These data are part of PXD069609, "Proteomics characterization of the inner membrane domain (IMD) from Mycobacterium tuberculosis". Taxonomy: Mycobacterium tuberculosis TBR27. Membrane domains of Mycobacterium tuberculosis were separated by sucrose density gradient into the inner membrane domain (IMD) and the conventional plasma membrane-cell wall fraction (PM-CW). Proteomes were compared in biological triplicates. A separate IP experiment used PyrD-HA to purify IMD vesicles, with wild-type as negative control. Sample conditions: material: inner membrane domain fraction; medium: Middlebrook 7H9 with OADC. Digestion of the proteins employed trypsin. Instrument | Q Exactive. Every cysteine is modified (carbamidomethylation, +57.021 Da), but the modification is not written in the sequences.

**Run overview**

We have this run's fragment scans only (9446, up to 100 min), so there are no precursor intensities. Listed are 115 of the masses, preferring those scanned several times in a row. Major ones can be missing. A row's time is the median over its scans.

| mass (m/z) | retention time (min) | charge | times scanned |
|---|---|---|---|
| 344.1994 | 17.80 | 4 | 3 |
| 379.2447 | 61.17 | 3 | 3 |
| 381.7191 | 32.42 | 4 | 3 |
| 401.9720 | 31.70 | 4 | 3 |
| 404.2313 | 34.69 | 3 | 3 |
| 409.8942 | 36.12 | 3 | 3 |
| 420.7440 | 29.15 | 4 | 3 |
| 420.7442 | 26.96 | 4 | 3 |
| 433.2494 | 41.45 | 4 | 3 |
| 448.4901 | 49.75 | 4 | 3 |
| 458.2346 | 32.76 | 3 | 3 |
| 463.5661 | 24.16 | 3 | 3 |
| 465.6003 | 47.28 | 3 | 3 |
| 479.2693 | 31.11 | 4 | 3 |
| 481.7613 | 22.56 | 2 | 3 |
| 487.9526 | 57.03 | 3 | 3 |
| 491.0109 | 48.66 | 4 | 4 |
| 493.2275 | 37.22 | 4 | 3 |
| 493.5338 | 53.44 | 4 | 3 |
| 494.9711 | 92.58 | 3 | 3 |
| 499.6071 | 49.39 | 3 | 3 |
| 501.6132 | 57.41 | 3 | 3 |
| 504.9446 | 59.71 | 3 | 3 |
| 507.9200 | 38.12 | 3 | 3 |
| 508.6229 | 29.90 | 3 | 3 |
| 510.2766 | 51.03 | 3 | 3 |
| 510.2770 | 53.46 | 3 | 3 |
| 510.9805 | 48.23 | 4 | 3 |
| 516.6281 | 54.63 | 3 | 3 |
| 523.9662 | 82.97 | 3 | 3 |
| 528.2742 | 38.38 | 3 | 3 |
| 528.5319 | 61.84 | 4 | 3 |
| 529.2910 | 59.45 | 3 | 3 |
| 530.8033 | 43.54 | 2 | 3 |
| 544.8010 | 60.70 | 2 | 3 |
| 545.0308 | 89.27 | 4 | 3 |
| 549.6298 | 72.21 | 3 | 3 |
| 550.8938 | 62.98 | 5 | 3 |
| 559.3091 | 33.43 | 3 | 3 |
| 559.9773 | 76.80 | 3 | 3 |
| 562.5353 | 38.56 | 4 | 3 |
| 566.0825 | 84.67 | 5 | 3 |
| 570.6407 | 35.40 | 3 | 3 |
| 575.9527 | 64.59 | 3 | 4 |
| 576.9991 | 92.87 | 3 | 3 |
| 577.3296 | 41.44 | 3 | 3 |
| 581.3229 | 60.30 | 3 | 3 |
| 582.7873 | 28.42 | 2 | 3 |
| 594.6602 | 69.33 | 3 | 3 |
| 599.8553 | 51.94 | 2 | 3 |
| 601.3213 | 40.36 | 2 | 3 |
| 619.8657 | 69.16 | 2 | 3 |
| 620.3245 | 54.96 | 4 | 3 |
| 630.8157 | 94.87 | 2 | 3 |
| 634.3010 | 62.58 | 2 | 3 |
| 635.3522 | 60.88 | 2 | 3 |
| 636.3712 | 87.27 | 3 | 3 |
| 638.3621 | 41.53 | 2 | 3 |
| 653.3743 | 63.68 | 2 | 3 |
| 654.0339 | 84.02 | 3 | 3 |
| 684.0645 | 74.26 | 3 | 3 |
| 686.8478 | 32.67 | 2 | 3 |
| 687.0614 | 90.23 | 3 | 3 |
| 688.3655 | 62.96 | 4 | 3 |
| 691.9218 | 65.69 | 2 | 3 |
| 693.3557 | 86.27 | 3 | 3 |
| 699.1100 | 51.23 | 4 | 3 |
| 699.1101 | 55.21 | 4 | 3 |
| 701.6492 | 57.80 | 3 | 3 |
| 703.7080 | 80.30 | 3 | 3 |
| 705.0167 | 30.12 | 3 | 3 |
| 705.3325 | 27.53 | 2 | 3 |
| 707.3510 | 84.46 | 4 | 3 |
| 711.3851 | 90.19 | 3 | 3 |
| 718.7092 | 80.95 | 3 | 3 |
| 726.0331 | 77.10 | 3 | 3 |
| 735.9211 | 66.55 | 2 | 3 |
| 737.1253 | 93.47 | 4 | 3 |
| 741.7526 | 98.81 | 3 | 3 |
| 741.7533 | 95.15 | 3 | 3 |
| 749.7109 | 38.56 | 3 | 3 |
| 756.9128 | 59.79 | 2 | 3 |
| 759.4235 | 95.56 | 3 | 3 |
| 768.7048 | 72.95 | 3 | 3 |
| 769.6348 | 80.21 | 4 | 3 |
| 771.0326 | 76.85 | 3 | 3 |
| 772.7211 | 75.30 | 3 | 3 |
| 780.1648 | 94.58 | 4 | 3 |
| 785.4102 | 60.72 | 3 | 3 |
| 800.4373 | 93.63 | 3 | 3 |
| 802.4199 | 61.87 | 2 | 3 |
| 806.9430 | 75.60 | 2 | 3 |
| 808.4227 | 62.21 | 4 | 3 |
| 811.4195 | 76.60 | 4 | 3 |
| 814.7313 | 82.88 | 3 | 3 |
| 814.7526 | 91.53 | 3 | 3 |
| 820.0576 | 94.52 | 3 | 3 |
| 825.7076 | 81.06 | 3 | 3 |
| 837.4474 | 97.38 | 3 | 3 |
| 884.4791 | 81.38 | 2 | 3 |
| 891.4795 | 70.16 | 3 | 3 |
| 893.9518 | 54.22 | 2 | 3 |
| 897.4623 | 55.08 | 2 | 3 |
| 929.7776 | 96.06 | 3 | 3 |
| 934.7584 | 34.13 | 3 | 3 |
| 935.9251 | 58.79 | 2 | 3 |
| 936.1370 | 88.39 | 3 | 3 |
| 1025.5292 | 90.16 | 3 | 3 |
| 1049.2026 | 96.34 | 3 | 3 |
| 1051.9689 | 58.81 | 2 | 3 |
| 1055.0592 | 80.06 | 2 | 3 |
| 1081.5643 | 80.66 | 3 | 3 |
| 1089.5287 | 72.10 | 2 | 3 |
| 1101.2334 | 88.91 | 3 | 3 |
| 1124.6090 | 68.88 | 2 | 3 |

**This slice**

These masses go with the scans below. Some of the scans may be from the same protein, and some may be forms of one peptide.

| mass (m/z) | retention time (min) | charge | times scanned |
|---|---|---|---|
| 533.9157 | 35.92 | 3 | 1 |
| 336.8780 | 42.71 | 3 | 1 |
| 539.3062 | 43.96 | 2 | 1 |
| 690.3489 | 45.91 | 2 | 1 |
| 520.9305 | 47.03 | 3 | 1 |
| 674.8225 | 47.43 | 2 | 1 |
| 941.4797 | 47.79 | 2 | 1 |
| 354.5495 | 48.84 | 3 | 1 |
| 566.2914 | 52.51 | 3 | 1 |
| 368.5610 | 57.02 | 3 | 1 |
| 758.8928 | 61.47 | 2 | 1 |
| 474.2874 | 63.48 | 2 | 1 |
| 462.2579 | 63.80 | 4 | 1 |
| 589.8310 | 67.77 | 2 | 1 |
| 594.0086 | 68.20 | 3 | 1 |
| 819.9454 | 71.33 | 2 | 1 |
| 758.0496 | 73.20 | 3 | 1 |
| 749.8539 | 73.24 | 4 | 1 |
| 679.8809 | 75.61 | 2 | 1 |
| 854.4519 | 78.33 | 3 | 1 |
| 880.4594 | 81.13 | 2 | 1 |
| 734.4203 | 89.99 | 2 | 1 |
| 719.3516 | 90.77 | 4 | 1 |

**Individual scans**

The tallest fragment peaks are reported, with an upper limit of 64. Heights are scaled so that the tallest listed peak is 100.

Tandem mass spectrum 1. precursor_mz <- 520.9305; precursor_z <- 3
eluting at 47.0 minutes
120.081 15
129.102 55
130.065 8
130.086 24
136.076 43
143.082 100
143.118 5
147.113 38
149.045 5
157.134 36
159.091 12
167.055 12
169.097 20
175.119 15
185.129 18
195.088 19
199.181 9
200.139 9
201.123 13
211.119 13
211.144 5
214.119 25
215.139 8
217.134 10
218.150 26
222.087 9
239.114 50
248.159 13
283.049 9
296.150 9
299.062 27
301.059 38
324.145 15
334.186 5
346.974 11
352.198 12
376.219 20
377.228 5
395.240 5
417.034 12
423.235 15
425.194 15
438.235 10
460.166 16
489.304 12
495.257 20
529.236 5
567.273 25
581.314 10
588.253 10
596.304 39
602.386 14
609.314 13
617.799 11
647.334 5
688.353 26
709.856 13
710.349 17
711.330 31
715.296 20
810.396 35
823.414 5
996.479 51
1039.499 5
Top candidate: AAALTHWVDTGGYAK - 99%
Protein: Peptidase M48, Ste24p (ERS007720_00515, A0A655I6N8)
Annotation: 129.102 y1-H2O, 130.086 y1-NH3, 136.076 Y immonium, 143.082 b2, 147.113 y1, 157.134 internal AL-CO, 159.091 W immonium, 185.129 internal AL, 200.139 y2-H2O, 201.123 y2-NH3, 211.119 internal TH-CO, 214.119 b3, 215.139 internal LT, 218.150 y2, 239.114 internal TH, 296.150 internal HW-CO, 324.145 internal HW, 334.186 internal LTH-H2O, 352.198 internal LTH, 423.235 internal ALTH, 425.194 internal THW, 438.235 y4, 495.257 y5, 567.273 y10²⁺, 596.304 y6, 617.799 y11²⁺, 709.856 y13²⁺, 710.349 y13²⁺ iso1, 711.330 y7, 810.396 y8, 996.479 y9

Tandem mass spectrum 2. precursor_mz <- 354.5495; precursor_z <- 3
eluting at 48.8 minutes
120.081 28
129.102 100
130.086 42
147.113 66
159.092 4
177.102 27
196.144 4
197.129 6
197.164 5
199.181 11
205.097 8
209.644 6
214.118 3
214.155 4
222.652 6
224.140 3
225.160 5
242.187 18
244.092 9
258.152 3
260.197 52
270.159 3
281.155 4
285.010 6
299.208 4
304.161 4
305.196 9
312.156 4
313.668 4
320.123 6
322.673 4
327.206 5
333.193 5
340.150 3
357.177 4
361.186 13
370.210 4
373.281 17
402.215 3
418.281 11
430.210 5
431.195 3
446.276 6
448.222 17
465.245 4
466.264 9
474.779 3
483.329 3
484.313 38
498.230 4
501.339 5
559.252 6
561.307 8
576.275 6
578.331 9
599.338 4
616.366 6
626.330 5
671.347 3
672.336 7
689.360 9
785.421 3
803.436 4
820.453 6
Top candidate: LKGFDQILK - 99%
Protein: Peptidase M48, Ste24p (ERS007720_00515, A0A655I6N8)
Annotation: 120.081 F immonium, 129.102 y1-H2O, 130.086 y1-NH3, 147.113 y1, 177.102 internal GF-CO, 205.097 internal GF, 225.160 b2-NH3, 242.187 b2, 244.092 internal DQ, 260.197 y2, 281.155 b5²⁺, 299.208 b3, 320.123 internal GFD, 333.193 internal KGF, 357.177 internal DQI, 373.281 y3, 402.215 y7-NH3²⁺, 418.281 a4, 446.276 b4, 448.222 internal KGFD, 466.264 y8-NH3²⁺, 474.779 y8²⁺, 483.329 y4-H2O, 484.313 y4-NH3, 501.339 y4, 561.307 b5, 599.338 y5-NH3, 616.366 y5, 671.347 b6-H2O, 672.336 b6-NH3, 689.360 b6, 785.421 b7-NH3, 803.436 y7-NH3, 820.453 y7

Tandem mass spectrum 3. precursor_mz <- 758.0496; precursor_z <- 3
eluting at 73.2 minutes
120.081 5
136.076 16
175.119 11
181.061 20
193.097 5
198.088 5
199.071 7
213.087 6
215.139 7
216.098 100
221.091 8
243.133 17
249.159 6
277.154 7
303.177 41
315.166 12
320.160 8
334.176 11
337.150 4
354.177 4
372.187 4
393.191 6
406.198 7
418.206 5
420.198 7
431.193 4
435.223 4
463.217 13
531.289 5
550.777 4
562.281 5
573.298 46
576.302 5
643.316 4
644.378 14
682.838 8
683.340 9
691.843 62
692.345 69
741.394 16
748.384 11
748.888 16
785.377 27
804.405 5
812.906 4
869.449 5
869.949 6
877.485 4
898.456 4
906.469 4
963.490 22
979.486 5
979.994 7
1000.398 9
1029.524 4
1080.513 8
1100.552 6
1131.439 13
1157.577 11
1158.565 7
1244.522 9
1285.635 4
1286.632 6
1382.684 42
Top candidate: SQVGYLELPGAGHGFDLLDGAR - 99%
Protein: Esterase LipC (lipC, P96402)
Annotation: 120.081 F immonium, 136.076 Y immonium, 175.119 y1, 193.097 internal GY-CO, 198.088 b2-H2O, 199.071 b2-NH3, 215.139 internal LE-CO, 216.098 b2, 221.091 internal GY, 243.133 internal LE, 249.159 internal YL-CO, 277.154 internal YL, 303.177 y3, 315.166 b3, 320.160 internal VGY, 334.176 internal GYL, 354.177 b4-H2O, 372.187 b4, 406.198 internal YLE, 418.206 y4, 420.198 internal PGAGH, 463.217 internal GYLE, 531.289 y5, 550.777 y10²⁺, 643.316 y13²⁺, 644.378 y6, 682.838 y14-H2O²⁺, 683.340 y14-H2O²⁺ iso1, 691.843 y14²⁺, 692.345 y14²⁺ iso1, 741.394 y7-H2O, 748.384 y15²⁺, 748.888 y15²⁺ iso1, 812.906 y16²⁺, 869.449 y17²⁺, 869.949 y17²⁺ iso1, 906.469 y8, 963.490 y9, 979.486 y19²⁺, 979.994 y19²⁺ iso1, 1100.552 y10, 1157.577 y11, 1158.565 y11 iso1, 1285.635 y13, 1286.632 y13 iso1, 1382.684 y14

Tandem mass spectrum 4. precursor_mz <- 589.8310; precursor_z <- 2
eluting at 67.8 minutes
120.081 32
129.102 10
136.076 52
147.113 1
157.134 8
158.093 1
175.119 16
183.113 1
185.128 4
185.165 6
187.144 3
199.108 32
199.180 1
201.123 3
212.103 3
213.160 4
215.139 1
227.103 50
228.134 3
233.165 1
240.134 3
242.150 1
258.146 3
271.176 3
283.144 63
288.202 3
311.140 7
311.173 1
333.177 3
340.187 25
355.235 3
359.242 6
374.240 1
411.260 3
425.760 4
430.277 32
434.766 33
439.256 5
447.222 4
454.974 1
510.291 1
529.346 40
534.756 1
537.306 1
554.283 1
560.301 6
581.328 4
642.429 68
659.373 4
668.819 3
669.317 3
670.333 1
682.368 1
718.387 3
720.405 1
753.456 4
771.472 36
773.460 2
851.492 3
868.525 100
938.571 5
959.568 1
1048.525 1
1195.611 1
Top candidate: YFPELVAAIR - 99%
Protein: DNA ligase C (ligC, L0TDE1)
Annotation: 120.081 F immonium, 136.076 Y immonium, 157.134 internal AI-CO, 158.093 y1-NH3, 175.119 y1, 185.128 internal AI, 185.165 internal LV-CO, 199.108 internal PE-CO, 213.160 internal LV, 227.103 internal PE, 242.150 internal VAA, 271.176 y2-NH3, 283.144 a2, 288.202 y2, 311.140 b2, 340.187 internal PEL, 355.235 internal LVAA, 359.242 y3, 425.760 y8-H2O²⁺, 430.277 y4, 434.766 y8²⁺, 439.256 internal PELV, 510.291 internal PELVA, 529.346 y5, 581.328 internal PELVAA, 642.429 y6, 753.456 y7-H2O, 771.472 y7, 851.492 y8-NH3, 868.525 y8
Looks chimeric with: HKPTFAPNVDGGDFVIVINADK/4 at m/z 589.31, with 147.113 y1, 333.177 y3, 447.222 y4, 560.301 y5, 659.373 y6, 682.368 b6

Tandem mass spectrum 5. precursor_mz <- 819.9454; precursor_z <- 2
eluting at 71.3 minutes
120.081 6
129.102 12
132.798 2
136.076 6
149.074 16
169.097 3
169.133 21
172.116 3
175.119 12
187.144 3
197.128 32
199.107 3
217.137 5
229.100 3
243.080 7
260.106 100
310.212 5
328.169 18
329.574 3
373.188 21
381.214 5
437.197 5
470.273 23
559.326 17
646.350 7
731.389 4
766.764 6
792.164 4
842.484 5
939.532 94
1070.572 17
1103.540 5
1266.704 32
Top candidate: MQLPVMPPVSPMLAK - 99%
Protein: DNA ligase C (ligC, L0TDE1)
Annotation: 129.102 y1-H2O, 169.133 internal PV-CO, 197.128 internal PV, 229.100 internal MP, 243.080 b2-NH3, 260.106 b2, 310.212 internal LPV, 328.169 internal PVM, 373.188 b3, 381.214 internal PPVS, 470.273 y9²⁺, 559.326 y5, 646.350 y6, 842.484 y8, 939.532 y9, 1070.572 y10, 1266.704 y12

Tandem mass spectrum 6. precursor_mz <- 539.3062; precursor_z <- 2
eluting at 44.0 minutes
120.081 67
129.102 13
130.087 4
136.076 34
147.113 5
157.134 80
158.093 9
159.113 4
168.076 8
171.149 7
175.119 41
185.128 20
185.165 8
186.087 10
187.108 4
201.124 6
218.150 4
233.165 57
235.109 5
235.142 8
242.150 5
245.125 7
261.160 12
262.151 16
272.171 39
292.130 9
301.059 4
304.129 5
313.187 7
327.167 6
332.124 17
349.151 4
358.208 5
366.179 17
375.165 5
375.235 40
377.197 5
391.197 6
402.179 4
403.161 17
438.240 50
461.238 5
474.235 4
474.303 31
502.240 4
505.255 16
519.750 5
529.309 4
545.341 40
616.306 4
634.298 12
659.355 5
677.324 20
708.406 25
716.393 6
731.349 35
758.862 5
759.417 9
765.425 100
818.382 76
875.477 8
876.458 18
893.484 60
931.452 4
Top candidate: AIQGYAVLSR - 99%
Protein: Esterase LipC (lipC, P96402)
Annotation: 136.076 Y immonium, 157.134 a2, 158.093 y1-NH3, 175.119 y1, 185.128 b2, 186.087 internal QG, 201.124 internal LS, 235.109 internal YA, 242.150 internal IQ, 245.125 y2-NH3, 262.151 y2, 292.130 internal GYA, 313.187 b3, 349.151 internal QGY, 358.208 y3-NH3, 375.235 y3, 391.197 internal GYAV, 438.240 y8-H2O²⁺, 474.303 y4, 545.341 y5, 708.406 y6, 765.425 y7, 875.477 y8-H2O, 876.458 y8-NH3, 893.484 y8

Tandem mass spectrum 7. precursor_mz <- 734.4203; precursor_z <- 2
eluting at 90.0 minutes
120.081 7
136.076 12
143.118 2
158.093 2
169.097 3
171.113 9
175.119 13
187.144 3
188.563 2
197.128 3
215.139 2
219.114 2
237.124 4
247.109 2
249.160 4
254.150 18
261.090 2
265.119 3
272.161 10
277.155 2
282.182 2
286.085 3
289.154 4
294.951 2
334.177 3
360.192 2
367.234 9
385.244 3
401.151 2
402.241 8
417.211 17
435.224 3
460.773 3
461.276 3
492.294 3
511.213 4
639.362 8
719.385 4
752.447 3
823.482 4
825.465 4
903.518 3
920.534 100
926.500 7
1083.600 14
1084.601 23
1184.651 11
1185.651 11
Top candidate: IGLTYPALFGFLR - 99%
Protein: Ribonuclease VapC33 (vapC33, P9WF69)
Annotation: 120.081 F immonium, 136.076 Y immonium, 143.118 a2, 158.093 y1-NH3, 169.097 internal PA, 171.113 b2, 175.119 y1, 187.144 internal LT-CO, 197.128 internal LT-H2O, 215.139 internal LT, 237.124 internal TY-CO, 247.109 internal TY-H2O, 254.150 internal GLT-H2O, 265.119 internal TY, 272.161 internal GLT, 282.182 internal PAL, 367.234 b4-H2O, 385.244 b4, 435.224 internal GLTY, 460.773 y8²⁺, 492.294 y4, 639.362 y5, 752.447 y6, 823.482 y7, 903.518 y8-NH3, 920.534 y8, 1083.600 y9, 1184.651 y10, 1185.651 y10 iso1

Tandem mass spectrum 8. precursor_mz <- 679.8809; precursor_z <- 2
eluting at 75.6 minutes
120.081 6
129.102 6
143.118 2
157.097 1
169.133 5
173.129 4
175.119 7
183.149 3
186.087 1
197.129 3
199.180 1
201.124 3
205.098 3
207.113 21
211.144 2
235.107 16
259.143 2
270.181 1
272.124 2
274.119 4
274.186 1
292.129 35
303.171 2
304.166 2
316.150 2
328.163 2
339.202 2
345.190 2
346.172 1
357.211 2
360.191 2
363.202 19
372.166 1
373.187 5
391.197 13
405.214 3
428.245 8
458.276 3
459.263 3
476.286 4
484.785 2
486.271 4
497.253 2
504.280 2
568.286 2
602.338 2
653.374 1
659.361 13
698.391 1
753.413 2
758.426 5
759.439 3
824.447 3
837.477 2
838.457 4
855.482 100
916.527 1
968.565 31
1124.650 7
Top candidate: SFGVLPVGGWALR - 99%
Protein: Peptidase M48, Ste24p (ERS007720_00515, A0A655I6N8)
Annotation: 120.081 F immonium, 129.102 internal GV-CO, 157.097 internal GV, 169.133 internal PV-CO, 175.119 y1, 183.149 internal LP-CO, 197.129 internal PV, 205.098 internal FG, 207.113 a2, 211.144 internal LP, 235.107 b2, 270.181 internal GVL, 274.119 b3-H2O, 292.129 b3, 304.166 internal FGV, 363.202 a4, 372.166 internal GGWA, 373.187 b4-H2O, 391.197 b4, 428.245 y8²⁺, 476.286 a5, 484.785 y9²⁺, 486.271 b5-H2O, 497.253 internal PVGGW, 504.280 b5, 568.286 internal PVGGWA, 602.338 y5, 659.361 y6, 758.426 y7, 759.439 y7 iso1, 838.457 y8-NH3, 855.482 y8, 968.565 y9, 1124.650 y11

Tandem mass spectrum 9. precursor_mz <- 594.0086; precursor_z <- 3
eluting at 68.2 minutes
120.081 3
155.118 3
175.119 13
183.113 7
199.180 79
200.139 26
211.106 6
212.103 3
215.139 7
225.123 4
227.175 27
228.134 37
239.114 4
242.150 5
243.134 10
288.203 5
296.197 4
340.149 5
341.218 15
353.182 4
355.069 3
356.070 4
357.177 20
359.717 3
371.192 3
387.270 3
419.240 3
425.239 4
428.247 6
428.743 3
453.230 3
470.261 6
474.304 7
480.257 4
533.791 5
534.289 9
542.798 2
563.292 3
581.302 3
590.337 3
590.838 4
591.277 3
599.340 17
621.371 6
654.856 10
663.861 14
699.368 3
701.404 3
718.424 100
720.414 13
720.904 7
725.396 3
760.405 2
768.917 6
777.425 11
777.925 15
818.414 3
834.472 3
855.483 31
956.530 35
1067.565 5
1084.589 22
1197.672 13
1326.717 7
Top candidate: LLNLELQTHPFSVLR - 99%
Protein: Peptidase M48, Ste24p (ERS007720_00515, A0A655I6N8)
Annotation: 120.081 F immonium, 175.119 y1, 199.180 a2, 200.139 internal LN-CO, 215.139 internal LE-CO, 225.123 internal LE-H2O, 227.175 b2, 228.134 internal LN, 239.114 internal TH, 242.150 internal LQ, 243.134 internal LE, 288.203 y2, 341.218 b3, 353.182 internal ELQ-H2O, 357.177 internal NLE, 359.717 y6²⁺, 371.192 internal ELQ, 387.270 y3, 419.240 y7-H2O²⁺, 428.247 y7²⁺, 428.743 y7²⁺ iso1, 470.261 internal LNLE, 474.304 y4, 480.257 internal LQTH, 533.791 y9-H2O²⁺, 534.289 y9-NH3²⁺, 542.798 y9²⁺, 590.337 y10-H2O²⁺, 590.838 y10-H2O²⁺ iso1, 599.340 y10²⁺, 621.371 y5, 654.856 y11-H2O²⁺, 663.861 y11²⁺, 701.404 y6-NH3, 718.424 y6, 768.917 y13-NH3²⁺, 777.425 y13²⁺, 777.925 y13²⁺ iso1, 855.483 y7, 956.530 y8, 1067.565 y9-NH3, 1084.589 y9, 1197.672 y10, 1326.717 y11

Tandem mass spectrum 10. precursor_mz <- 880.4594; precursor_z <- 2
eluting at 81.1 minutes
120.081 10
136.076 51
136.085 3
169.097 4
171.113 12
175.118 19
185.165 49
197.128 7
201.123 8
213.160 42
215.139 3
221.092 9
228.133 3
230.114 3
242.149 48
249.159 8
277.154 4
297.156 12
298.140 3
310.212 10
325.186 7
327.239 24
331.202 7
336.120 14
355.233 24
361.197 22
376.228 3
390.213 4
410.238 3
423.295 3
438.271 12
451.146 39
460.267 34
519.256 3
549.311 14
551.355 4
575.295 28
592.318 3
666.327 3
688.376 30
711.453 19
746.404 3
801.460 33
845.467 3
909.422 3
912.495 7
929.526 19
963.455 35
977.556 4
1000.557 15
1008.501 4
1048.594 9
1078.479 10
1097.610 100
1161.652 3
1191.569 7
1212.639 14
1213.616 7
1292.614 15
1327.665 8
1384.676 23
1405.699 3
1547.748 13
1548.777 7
Top candidate: VLYGDDPAQLLDVWR - 90%
Protein: Esterase LipC (lipC, P96402)
Annotation: 136.076 Y immonium, 169.097 internal PA, 175.118 y1, 185.165 a2, 213.160 b2, 221.092 internal YG, 242.149 internal QL, 249.159 internal LY-CO, 277.154 internal LY, 297.156 internal PAQ, 336.120 internal YGD, 355.233 internal QLL, 361.197 y2, 376.228 b3, 410.238 internal PAQL, 451.146 internal YGDD, 460.267 y3, 549.311 y9²⁺, 575.295 y4, 688.376 y5, 801.460 y6, 912.495 y7-NH3, 929.526 y7, 1000.557 y8, 1097.610 y9, 1212.639 y10, 1327.665 y11, 1384.676 y12, 1547.748 y13

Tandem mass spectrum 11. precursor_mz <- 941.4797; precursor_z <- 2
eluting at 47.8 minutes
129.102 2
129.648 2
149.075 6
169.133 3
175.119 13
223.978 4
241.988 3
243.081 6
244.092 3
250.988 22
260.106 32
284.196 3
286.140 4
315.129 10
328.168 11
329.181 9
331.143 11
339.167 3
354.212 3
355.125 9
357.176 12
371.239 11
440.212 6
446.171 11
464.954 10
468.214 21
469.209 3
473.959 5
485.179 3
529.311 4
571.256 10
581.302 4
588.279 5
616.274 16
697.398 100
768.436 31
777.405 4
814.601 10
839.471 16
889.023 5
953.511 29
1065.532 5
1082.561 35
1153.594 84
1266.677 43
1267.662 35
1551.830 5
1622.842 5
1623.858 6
Top candidate: MQADGLIAENAAPAGTPVR - 99%
Protein: Helix-turn-helix transcriptional regulator (A4S10_00056, A0A045HU72)
Annotation: 175.119 y1, 243.081 b2-NH3, 244.092 internal EN, 260.106 b2, 284.196 internal GLI, 286.140 internal DGL, 315.129 internal QAD, 331.143 b3, 354.212 y3-NH3, 357.176 internal ADGL, 371.239 y3, 446.171 b4, 485.179 b5-H2O, 529.311 y5, 588.279 a6, 616.274 b6, 697.398 y7, 768.436 y8, 839.471 y9, 953.511 y10, 1065.532 y11-NH3, 1082.561 y11, 1153.594 y12, 1266.677 y13, 1267.662 y13 iso1, 1622.842 y17, 1623.858 y17 iso1

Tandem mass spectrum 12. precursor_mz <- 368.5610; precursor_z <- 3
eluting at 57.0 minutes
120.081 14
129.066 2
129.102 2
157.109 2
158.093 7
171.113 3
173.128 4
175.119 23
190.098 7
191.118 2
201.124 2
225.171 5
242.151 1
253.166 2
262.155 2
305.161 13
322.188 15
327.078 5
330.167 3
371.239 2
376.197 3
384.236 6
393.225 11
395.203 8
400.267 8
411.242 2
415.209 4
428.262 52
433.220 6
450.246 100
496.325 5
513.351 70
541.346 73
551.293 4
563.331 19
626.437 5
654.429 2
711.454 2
Top candidate: RLTGLLGAFR - 99%
Protein: Helix-turn-helix transcriptional regulator (A4S10_00056, A0A045HU72)
Annotation: 120.081 F immonium, 129.066 internal GA, 157.109 y1-H2O, 158.093 y1-NH3, 171.113 internal GL, 175.119 y1, 242.151 internal LGA, 253.166 b2-NH3, 305.161 y2-NH3, 322.188 y2, 371.239 b3, 376.197 y3-NH3, 393.225 y3, 400.267 a4, 428.262 b4, 433.220 y4-NH3, 450.246 y4, 513.351 a5, 541.346 b5, 563.331 y5, 626.437 a6, 654.429 b6, 711.454 b7

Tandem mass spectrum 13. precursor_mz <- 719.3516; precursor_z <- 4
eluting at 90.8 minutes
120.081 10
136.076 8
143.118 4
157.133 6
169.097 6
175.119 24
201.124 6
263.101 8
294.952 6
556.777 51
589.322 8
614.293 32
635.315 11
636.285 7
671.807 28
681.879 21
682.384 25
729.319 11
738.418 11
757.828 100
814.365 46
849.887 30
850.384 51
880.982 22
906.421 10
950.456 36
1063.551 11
Top candidate: TPASFIAFDLLALGDDDYTGRPFSER - 90%
Protein: DNA ligase C (ligC, L0TDE1)
Annotation: 120.081 F immonium, 136.076 Y immonium, 169.097 internal PA, 175.119 y1, 263.101 internal FD, 556.777 y9²⁺, 614.293 y10²⁺, 635.315 y5, 671.807 y11²⁺, 729.319 y12²⁺, 757.828 y13²⁺, 814.365 y14²⁺, 849.887 y15²⁺, 850.384 y15²⁺ iso1, 906.421 y16²⁺, 950.456 b9, 1063.551 b10

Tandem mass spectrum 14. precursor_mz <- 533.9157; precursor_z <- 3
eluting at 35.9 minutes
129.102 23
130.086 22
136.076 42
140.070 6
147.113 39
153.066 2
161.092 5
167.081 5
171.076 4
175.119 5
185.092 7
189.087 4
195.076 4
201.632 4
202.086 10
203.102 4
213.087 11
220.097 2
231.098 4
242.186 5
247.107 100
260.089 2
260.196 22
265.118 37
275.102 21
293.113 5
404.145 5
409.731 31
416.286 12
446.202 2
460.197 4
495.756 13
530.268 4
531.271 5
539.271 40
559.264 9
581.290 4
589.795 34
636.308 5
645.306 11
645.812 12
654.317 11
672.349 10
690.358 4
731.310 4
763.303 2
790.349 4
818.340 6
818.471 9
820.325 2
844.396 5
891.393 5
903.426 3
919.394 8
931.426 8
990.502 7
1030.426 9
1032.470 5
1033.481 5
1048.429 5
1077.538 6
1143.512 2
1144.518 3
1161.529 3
Top candidate: EYETSGDMRDGVLK - 99%
Protein: Peptidase M48, Ste24p (ERS007720_00515, A0A655I6N8)
Annotation: 129.102 y1-H2O, 130.086 y1-NH3, 136.076 Y immonium, 147.113 y1, 161.092 internal TS-CO, 171.076 internal TS-H2O, 189.087 internal TS, 203.102 internal ET-CO, 213.087 internal ET-H2O, 231.098 internal ET, 242.186 y2-H2O, 260.089 internal SGD, 260.196 y2, 265.118 a2, 275.102 b2-H2O, 293.113 b2, 404.145 b3-H2O, 409.731 y7²⁺, 416.286 y4, 460.197 internal GDMR, 495.756 y9²⁺, 530.268 y10-H2O²⁺, 539.271 y10²⁺, 589.795 y11²⁺, 645.306 y12-H2O²⁺, 645.812 y12-H2O²⁺ iso1, 654.317 y12²⁺, 990.502 y9, 1077.538 y10

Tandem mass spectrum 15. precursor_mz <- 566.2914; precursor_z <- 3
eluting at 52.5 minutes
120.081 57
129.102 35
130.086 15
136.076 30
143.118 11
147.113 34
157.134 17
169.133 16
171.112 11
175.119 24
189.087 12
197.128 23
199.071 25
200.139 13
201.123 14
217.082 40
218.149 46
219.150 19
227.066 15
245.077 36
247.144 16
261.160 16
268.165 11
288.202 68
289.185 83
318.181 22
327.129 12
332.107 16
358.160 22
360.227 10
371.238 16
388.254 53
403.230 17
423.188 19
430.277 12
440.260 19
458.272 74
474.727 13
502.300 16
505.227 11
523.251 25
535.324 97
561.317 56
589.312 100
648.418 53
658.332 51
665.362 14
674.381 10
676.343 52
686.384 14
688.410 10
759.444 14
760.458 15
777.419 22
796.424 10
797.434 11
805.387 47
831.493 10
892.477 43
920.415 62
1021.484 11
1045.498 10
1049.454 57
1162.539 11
Top candidate: RLTSMSEDELFVAAK - 99%
Protein: Pyridoxal 5'-phosphate synthase subunit PdxS (pdxS, P9WII9)
Annotation: 120.081 F immonium, 129.102 y1-H2O, 130.086 y1-NH3, 143.118 internal VA-CO, 147.113 y1, 171.112 internal VA, 189.087 internal TS, 199.071 internal SE-H2O, 200.139 y2-H2O, 201.123 y2-NH3, 217.082 internal SE, 218.149 y2, 219.150 internal FV-CO, 227.066 internal ED-H2O, 245.077 internal ED, 247.144 internal FV, 261.160 internal LF, 268.165 y5²⁺, 289.185 y3, 318.181 internal FVA, 332.107 internal SED, 358.160 internal DEL, 360.227 internal LFV, 371.238 b3, 388.254 y4, 430.277 a4, 440.260 b4-H2O, 458.272 b4, 505.227 internal DELF, 535.324 y5, 561.317 a5, 589.312 b5, 658.332 b6-H2O, 676.343 b6, 759.444 y7-H2O, 805.387 b7, 892.477 y8, 920.415 b8, 1049.454 b9, 1162.539 b10

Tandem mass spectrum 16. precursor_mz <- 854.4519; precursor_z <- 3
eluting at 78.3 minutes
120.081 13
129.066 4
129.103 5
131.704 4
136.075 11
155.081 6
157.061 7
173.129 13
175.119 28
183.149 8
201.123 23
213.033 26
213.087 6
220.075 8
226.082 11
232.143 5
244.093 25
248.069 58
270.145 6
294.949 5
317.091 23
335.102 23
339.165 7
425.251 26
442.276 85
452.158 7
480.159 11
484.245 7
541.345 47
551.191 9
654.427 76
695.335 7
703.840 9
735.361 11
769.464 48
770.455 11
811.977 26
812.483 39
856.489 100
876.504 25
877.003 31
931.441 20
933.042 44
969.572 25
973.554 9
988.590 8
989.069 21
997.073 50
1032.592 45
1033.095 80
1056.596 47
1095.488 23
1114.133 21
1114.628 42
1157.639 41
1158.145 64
Top candidate: SCSYAQLERPLTVSLSDIVPGLR - 99%
Protein: DNA ligase C (ligC, L0TDE1)
Annotation: 136.075 Y immonium, 155.081 internal PG, 173.129 internal TV-CO, 175.119 y1, 201.123 internal TV, 220.075 a2, 248.069 b2, 317.091 b3-H2O, 335.102 b3, 425.251 y4-NH3, 442.276 y4, 480.159 b4-H2O, 541.345 y5, 551.191 b5-H2O, 654.427 y6, 703.840 b12²⁺, 811.977 y15²⁺, 812.483 y15²⁺ iso1, 856.489 y8, 876.504 y16²⁺, 877.003 y16²⁺ iso1, 933.042 y17²⁺, 969.572 y9, 997.073 y18²⁺, 1032.592 y19²⁺, 1033.095 y19²⁺ iso1, 1056.596 y10, 1095.488 b9, 1114.133 y20²⁺, 1114.628 y20²⁺ iso1, 1157.639 y21²⁺, 1158.145 y21²⁺ iso1

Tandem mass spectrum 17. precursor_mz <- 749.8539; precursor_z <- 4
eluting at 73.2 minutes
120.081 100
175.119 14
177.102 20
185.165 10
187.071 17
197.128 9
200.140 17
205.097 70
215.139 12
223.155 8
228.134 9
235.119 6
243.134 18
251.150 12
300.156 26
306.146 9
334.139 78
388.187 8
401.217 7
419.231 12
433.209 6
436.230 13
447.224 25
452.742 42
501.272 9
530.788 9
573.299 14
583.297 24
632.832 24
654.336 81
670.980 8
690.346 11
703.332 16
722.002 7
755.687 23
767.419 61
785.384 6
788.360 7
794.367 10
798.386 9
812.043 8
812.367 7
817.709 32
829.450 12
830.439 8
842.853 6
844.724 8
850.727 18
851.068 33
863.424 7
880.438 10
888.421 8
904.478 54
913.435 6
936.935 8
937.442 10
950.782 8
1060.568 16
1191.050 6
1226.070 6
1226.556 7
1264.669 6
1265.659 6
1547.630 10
Top candidate: FGELVADTGPHNYTDDGFGVHLAFFNR - 99%
Protein: Helix-turn-helix transcriptional regulator (A4S10_00056, A0A045HU72)
Annotation: 120.081 F immonium, 175.119 y1, 177.102 a2, 187.071 internal GE, 205.097 b2, 215.139 internal EL-CO, 223.155 internal HL-CO, 235.119 internal PH, 243.134 internal EL, 251.150 internal HL, 300.156 internal GEL, 306.146 a3, 334.139 b3, 419.231 a4, 436.230 y3, 447.224 b4, 452.742 y7²⁺, 530.788 y9²⁺, 583.297 y4, 632.832 y11²⁺, 654.336 y5, 690.346 y12²⁺, 722.002 y19³⁺, 755.687 y20³⁺, 767.419 y6, 798.386 y14²⁺, 817.709 y22³⁺, 850.727 y23³⁺, 851.068 y23³⁺ iso1, 888.421 y24³⁺, 904.478 y7, 936.935 y16²⁺, 937.442 y16²⁺ iso1, 1060.568 y9, 1264.669 y11, 1265.659 y11 iso1

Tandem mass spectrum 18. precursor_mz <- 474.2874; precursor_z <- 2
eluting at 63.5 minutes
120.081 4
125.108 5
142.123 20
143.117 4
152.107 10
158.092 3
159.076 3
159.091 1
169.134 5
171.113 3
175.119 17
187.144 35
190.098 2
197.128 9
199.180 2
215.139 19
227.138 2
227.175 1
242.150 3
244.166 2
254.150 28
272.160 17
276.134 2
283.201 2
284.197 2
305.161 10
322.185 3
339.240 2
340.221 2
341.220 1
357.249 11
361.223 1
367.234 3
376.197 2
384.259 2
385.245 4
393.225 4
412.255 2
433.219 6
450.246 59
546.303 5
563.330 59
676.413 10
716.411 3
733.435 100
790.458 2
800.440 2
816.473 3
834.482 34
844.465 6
Compared with scan 12, this peptide measures about 156.10 Da lighter. Shared peaks include that scan's y1, y2, y3, y4 and y5. Shifted by that mass: scan 12's b3 to 215.139 (b2 here), b4 to 272.160 (b3 here), b5 to 385.245 (b4 here).
Top candidate: LTGLLGAFR - 99%
Protein: Helix-turn-helix transcriptional regulator (A4S10_00056, A0A045HU72)
Annotation: 120.081 F immonium, 143.117 internal GL-CO, 158.092 y1-NH3, 159.076 internal TG, 171.113 internal GL, 175.119 y1, 187.144 a2, 197.128 b2-H2O, 199.180 internal LL-CO, 215.139 b2, 227.175 internal LL, 242.150 internal LGA, 244.166 a3, 254.150 b3-H2O, 272.160 b3, 276.134 internal GAF, 284.197 internal GLL, 305.161 y2-NH3, 322.185 y2, 341.220 internal GLLG, 357.249 a4, 376.197 y3-NH3, 385.245 b4, 393.225 y3, 433.219 y4-NH3, 450.246 y4, 546.303 y5-NH3, 563.330 y5, 676.413 y6, 716.411 y7-NH3, 733.435 y7, 816.473 y8-H2O, 834.482 y8

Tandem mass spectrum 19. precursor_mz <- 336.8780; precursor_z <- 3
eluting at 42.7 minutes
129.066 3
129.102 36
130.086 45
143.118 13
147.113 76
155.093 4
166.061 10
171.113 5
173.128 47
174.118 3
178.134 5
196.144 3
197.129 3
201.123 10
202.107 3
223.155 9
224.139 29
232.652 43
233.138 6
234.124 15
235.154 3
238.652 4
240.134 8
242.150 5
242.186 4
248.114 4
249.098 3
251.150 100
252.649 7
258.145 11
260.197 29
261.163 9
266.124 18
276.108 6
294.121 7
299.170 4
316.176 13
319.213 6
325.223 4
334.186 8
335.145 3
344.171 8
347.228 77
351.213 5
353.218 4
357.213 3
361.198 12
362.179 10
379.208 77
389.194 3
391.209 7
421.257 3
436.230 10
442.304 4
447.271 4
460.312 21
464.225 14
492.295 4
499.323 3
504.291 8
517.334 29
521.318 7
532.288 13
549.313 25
Top candidate: LHQLGLSLK - 99%
Protein: DNA-directed RNA polymerase subunit alpha (rpoA, P9WGZ1)
Annotation: 129.102 y1-H2O, 130.086 y1-NH3, 143.118 internal LG-CO, 147.113 y1, 171.113 internal LG, 173.128 internal LS-CO, 174.118 y3²⁺, 201.123 internal LS, 223.155 a2, 233.138 b2-H2O, 240.134 internal GLS-H2O, 242.150 internal QL, 242.186 y2-H2O, 251.150 b2, 258.145 internal GLS, 260.197 y2, 266.124 internal HQ, 299.170 internal QLG, 347.228 y3, 351.213 a3, 361.198 b3-H2O, 362.179 b3-NH3, 379.208 b3, 436.230 internal HQLG, 442.304 y4-H2O, 460.312 y4, 492.295 b4, 499.323 y5-H2O, 517.334 y5, 521.318 a5, 532.288 b5-NH3, 549.313 b5

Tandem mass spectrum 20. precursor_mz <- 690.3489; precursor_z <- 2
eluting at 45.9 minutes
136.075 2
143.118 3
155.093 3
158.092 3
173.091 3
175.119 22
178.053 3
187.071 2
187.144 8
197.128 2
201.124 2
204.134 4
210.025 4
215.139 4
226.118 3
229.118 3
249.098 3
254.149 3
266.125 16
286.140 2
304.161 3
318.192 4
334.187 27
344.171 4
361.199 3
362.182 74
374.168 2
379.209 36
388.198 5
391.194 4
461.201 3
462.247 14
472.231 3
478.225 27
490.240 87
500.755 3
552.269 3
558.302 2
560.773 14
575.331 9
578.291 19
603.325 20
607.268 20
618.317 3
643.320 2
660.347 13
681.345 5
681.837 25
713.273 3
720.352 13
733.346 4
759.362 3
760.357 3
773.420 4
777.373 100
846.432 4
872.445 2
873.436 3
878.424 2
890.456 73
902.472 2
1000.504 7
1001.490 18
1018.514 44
Top candidate: [-17.0265]-QLHQLGLESSER - 99%
Protein: Helix-turn-helix transcriptional regulator (A4S10_00056, A0A045HU72)
Annotation: 158.092 y1-NH3, 175.119 y1, 197.128 a2, 266.125 internal HQ, 304.161 y2, 334.187 a3, 344.171 b3-H2O, 362.182 b3, 374.168 y3-NH3, 379.209 internal LHQ, 391.194 y3, 461.201 y4-NH3, 462.247 a4, 472.231 b4-H2O, 478.225 y4, 490.240 b4, 500.755 y9-H2O²⁺, 575.331 a5, 578.291 y10²⁺, 603.325 b5, 607.268 y5, 643.320 b6-NH3, 660.347 b6, 681.345 parent-H2O²⁺, 681.837 parent-NH3²⁺, 720.352 y6, 759.362 y7-H2O, 777.373 y7, 872.445 y8-H2O, 873.436 y8-NH3, 890.456 y8, 902.472 b8, 1000.504 y9-H2O, 1001.490 y9-NH3, 1018.514 y9

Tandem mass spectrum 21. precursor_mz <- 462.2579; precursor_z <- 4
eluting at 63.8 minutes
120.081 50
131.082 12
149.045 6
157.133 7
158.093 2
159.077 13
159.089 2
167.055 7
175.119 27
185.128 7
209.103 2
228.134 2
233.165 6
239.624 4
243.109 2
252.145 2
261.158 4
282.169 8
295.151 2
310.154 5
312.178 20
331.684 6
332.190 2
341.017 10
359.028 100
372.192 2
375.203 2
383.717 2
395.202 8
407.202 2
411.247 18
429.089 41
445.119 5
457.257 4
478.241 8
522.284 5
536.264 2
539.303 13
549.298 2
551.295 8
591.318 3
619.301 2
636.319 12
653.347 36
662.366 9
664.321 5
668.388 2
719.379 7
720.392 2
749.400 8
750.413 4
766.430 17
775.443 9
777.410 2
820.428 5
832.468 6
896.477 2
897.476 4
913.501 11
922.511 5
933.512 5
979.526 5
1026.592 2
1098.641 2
Top candidate: TGPTAHAIALFLNQVHR - 99%
Protein: Esterase LipC (lipC, P96402)
Annotation: 120.081 F immonium, 131.082 a2, 157.133 internal AI-CO, 158.093 y1-NH3, 159.077 b2, 175.119 y1, 185.128 internal AI, 209.103 internal AH, 228.134 a3, 233.165 internal LF-CO, 243.109 internal NQ, 261.158 internal LF, 295.151 y2-NH3, 310.154 internal TAH, 312.178 y2, 375.203 b8²⁺, 383.717 y6²⁺, 407.202 internal PTAH, 411.247 y3, 457.257 y7²⁺, 478.241 internal PTAHA, 522.284 y4-NH3, 539.303 y4, 591.318 internal PTAHAI, 636.319 b7, 653.347 y5, 749.400 b8, 750.413 b8 iso1, 766.430 y6, 820.428 b9, 896.477 y7-NH3, 913.501 y7, 933.512 b10, 1026.592 y8

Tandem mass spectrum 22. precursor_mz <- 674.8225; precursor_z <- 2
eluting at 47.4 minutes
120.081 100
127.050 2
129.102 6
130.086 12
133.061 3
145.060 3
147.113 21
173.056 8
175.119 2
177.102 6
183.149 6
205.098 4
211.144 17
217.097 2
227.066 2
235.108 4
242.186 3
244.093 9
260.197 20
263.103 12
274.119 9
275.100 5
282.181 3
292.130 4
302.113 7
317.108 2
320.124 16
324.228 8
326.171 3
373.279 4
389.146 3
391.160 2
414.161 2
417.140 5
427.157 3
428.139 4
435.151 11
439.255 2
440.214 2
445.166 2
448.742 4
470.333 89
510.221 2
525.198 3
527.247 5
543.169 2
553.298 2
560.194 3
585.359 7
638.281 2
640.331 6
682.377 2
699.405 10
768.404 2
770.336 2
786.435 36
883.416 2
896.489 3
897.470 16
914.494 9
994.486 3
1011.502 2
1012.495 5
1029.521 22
Top candidate: DGFDQSNDPLIK - 99%
Protein: Peptidase M48, Ste24p (ERS007720_00515, A0A655I6N8)
Annotation: 120.081 F immonium, 129.102 y1-H2O, 130.086 y1-NH3, 145.060 a2, 147.113 y1, 173.056 b2, 177.102 internal GF-CO, 183.149 internal PL-CO, 205.098 internal GF, 211.144 internal PL, 235.108 internal FD-CO, 242.186 y2-H2O, 244.093 internal DQ, 260.197 y2, 263.103 internal FD, 292.130 a3, 302.113 b3-H2O, 317.108 internal SND, 320.124 b3, 324.228 internal PLI, 326.171 internal DPL, 373.279 y3, 391.160 internal FDQ, 414.161 internal SNDP, 417.140 b4-H2O, 435.151 b4, 439.255 internal DPLI, 440.214 internal NDPL, 445.166 internal DQSN, 448.742 y8-H2O²⁺, 470.333 y4, 585.359 y5, 682.377 y6-NH3, 699.405 y6, 786.435 y7, 896.489 y8-H2O, 897.470 y8-NH3, 914.494 y8, 1011.502 y9-H2O, 1012.495 y9-NH3, 1029.521 y9

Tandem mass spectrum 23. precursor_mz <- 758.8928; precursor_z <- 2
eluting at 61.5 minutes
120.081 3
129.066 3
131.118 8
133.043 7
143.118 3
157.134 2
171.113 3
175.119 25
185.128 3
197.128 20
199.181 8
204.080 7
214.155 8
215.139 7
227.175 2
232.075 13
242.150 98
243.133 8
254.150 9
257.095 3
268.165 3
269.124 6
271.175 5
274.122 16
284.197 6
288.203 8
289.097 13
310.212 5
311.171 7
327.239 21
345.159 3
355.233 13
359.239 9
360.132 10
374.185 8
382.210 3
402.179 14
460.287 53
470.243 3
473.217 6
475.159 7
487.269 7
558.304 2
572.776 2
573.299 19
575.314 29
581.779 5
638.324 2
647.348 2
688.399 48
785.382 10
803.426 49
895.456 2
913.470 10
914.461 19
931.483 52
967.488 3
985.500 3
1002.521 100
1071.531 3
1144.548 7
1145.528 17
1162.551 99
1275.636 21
Top candidate: AGLLCAQDLDTALR - 99%
Protein: Peptidase M48, Ste24p (ERS007720_00515, A0A655I6N8)
Annotation: 129.066 b2, 133.043 C(cam) immonium, 143.118 internal GL-CO, 157.134 internal AL-CO, 171.113 internal GL, 175.119 y1, 185.128 internal AL, 199.181 internal LL-CO, 204.080 internal CA-CO, 214.155 a3, 227.175 internal LL, 232.075 internal CA, 242.150 b3, 271.175 y2-NH3, 274.122 internal LC, 284.197 internal GLL, 288.203 y2, 327.239 a4, 345.159 internal LCA, 355.233 b4, 359.239 y3, 360.132 internal CAQ, 460.287 y4, 473.217 internal LCAQ, 475.159 internal CAQD, 572.776 y10-H2O²⁺, 575.314 y5, 581.779 y10²⁺, 638.324 y11²⁺, 688.399 y6, 803.426 y7, 913.470 y8-H2O, 914.461 y8-NH3, 931.483 y8, 985.500 y9-NH3, 1002.521 y9, 1144.548 y10-H2O, 1145.528 y10-NH3, 1162.551 y10, 1275.636 y11

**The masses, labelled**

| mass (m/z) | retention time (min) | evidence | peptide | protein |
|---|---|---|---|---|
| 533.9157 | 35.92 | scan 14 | EYETSGDMRDGVLK | Peptidase M48, Ste24p (A0A655I6N8) |
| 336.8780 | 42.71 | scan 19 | LHQLGLSLK | rpoA |
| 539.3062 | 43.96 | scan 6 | AIQGYAVLSR | lipC |
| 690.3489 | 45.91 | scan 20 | [-17.0265]-QLHQLGLESSER | Helix-turn-helix transcriptional regulator (A0A045HU72) |
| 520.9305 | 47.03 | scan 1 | AAALTHWVDTGGYAK | Peptidase M48, Ste24p (A0A655I6N8) |
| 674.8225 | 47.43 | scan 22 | DGFDQSNDPLIK | Peptidase M48, Ste24p (A0A655I6N8) |
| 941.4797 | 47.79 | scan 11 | MQADGLIAENAAPAGTPVR | Helix-turn-helix transcriptional regulator (A0A045HU72) |
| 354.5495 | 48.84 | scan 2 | LKGFDQILK | Peptidase M48, Ste24p (A0A655I6N8) |
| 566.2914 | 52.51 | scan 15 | RLTSMSEDELFVAAK | pdxS |
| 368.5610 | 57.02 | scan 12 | RLTGLLGAFR | Helix-turn-helix transcriptional regulator (A0A045HU72) |
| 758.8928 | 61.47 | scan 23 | AGLLCAQDLDTALR | Peptidase M48, Ste24p (A0A655I6N8) |
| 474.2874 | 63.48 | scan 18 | LTGLLGAFR | Helix-turn-helix transcriptional regulator (A0A045HU72) |
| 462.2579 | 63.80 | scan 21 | TGPTAHAIALFLNQVHR | lipC |
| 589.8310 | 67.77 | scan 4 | YFPELVAAIR | ligC |
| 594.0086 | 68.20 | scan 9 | LLNLELQTHPFSVLR | Peptidase M48, Ste24p (A0A655I6N8) |
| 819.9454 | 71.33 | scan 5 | MQLPVMPPVSPMLAK | ligC |
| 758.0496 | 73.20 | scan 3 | SQVGYLELPGAGHGFDLLDGAR | lipC |
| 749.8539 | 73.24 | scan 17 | FGELVADTGPHNYTDDGFGVHLAFFNR | Helix-turn-helix transcriptional regulator (A0A045HU72) |
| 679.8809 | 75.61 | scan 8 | SFGVLPVGGWALR | Peptidase M48, Ste24p (A0A655I6N8) |
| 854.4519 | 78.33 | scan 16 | SCSYAQLERPLTVSLSDIVPGLR | ligC |
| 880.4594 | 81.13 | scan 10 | VLYGDDPAQLLDVWR | lipC |
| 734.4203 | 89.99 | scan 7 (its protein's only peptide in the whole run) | IGLTYPALFGFLR | vapC33 (rests on one peptide) |
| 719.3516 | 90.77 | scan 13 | TPASFIAFDLLALGDDDYTGRPFSER | ligC |

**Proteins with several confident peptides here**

- Scans 1, 2, 8, 9, 14, 22 and 23: 7 peptides of Peptidase M48, Ste24p (ERS007720_00515, A0A655I6N8). These scans cover residues 35-43, 163-175, 195-208, 233-276 and 306-317 of its 353 residues.
- Scans 3, 6, 10 and 21: 4 peptides of Esterase LipC (lipC, P96402). These scans cover residues 133-147, 173-182 and 355-393 of its 403 residues.
- Scans 4, 5, 13 and 16: 4 peptides of DNA ligase C (ligC, L0TDE1). These scans cover residues 1-15, 57-66, 110-135 and 336-358 of its 358 residues.
- Scans 11, 12, 17, 18 and 20: 5 peptides of Helix-turn-helix transcriptional regulator (A4S10_00056, A0A045HU72). These scans cover residues 23-32, 46-64, 80-106 and 147-158 of its 180 residues.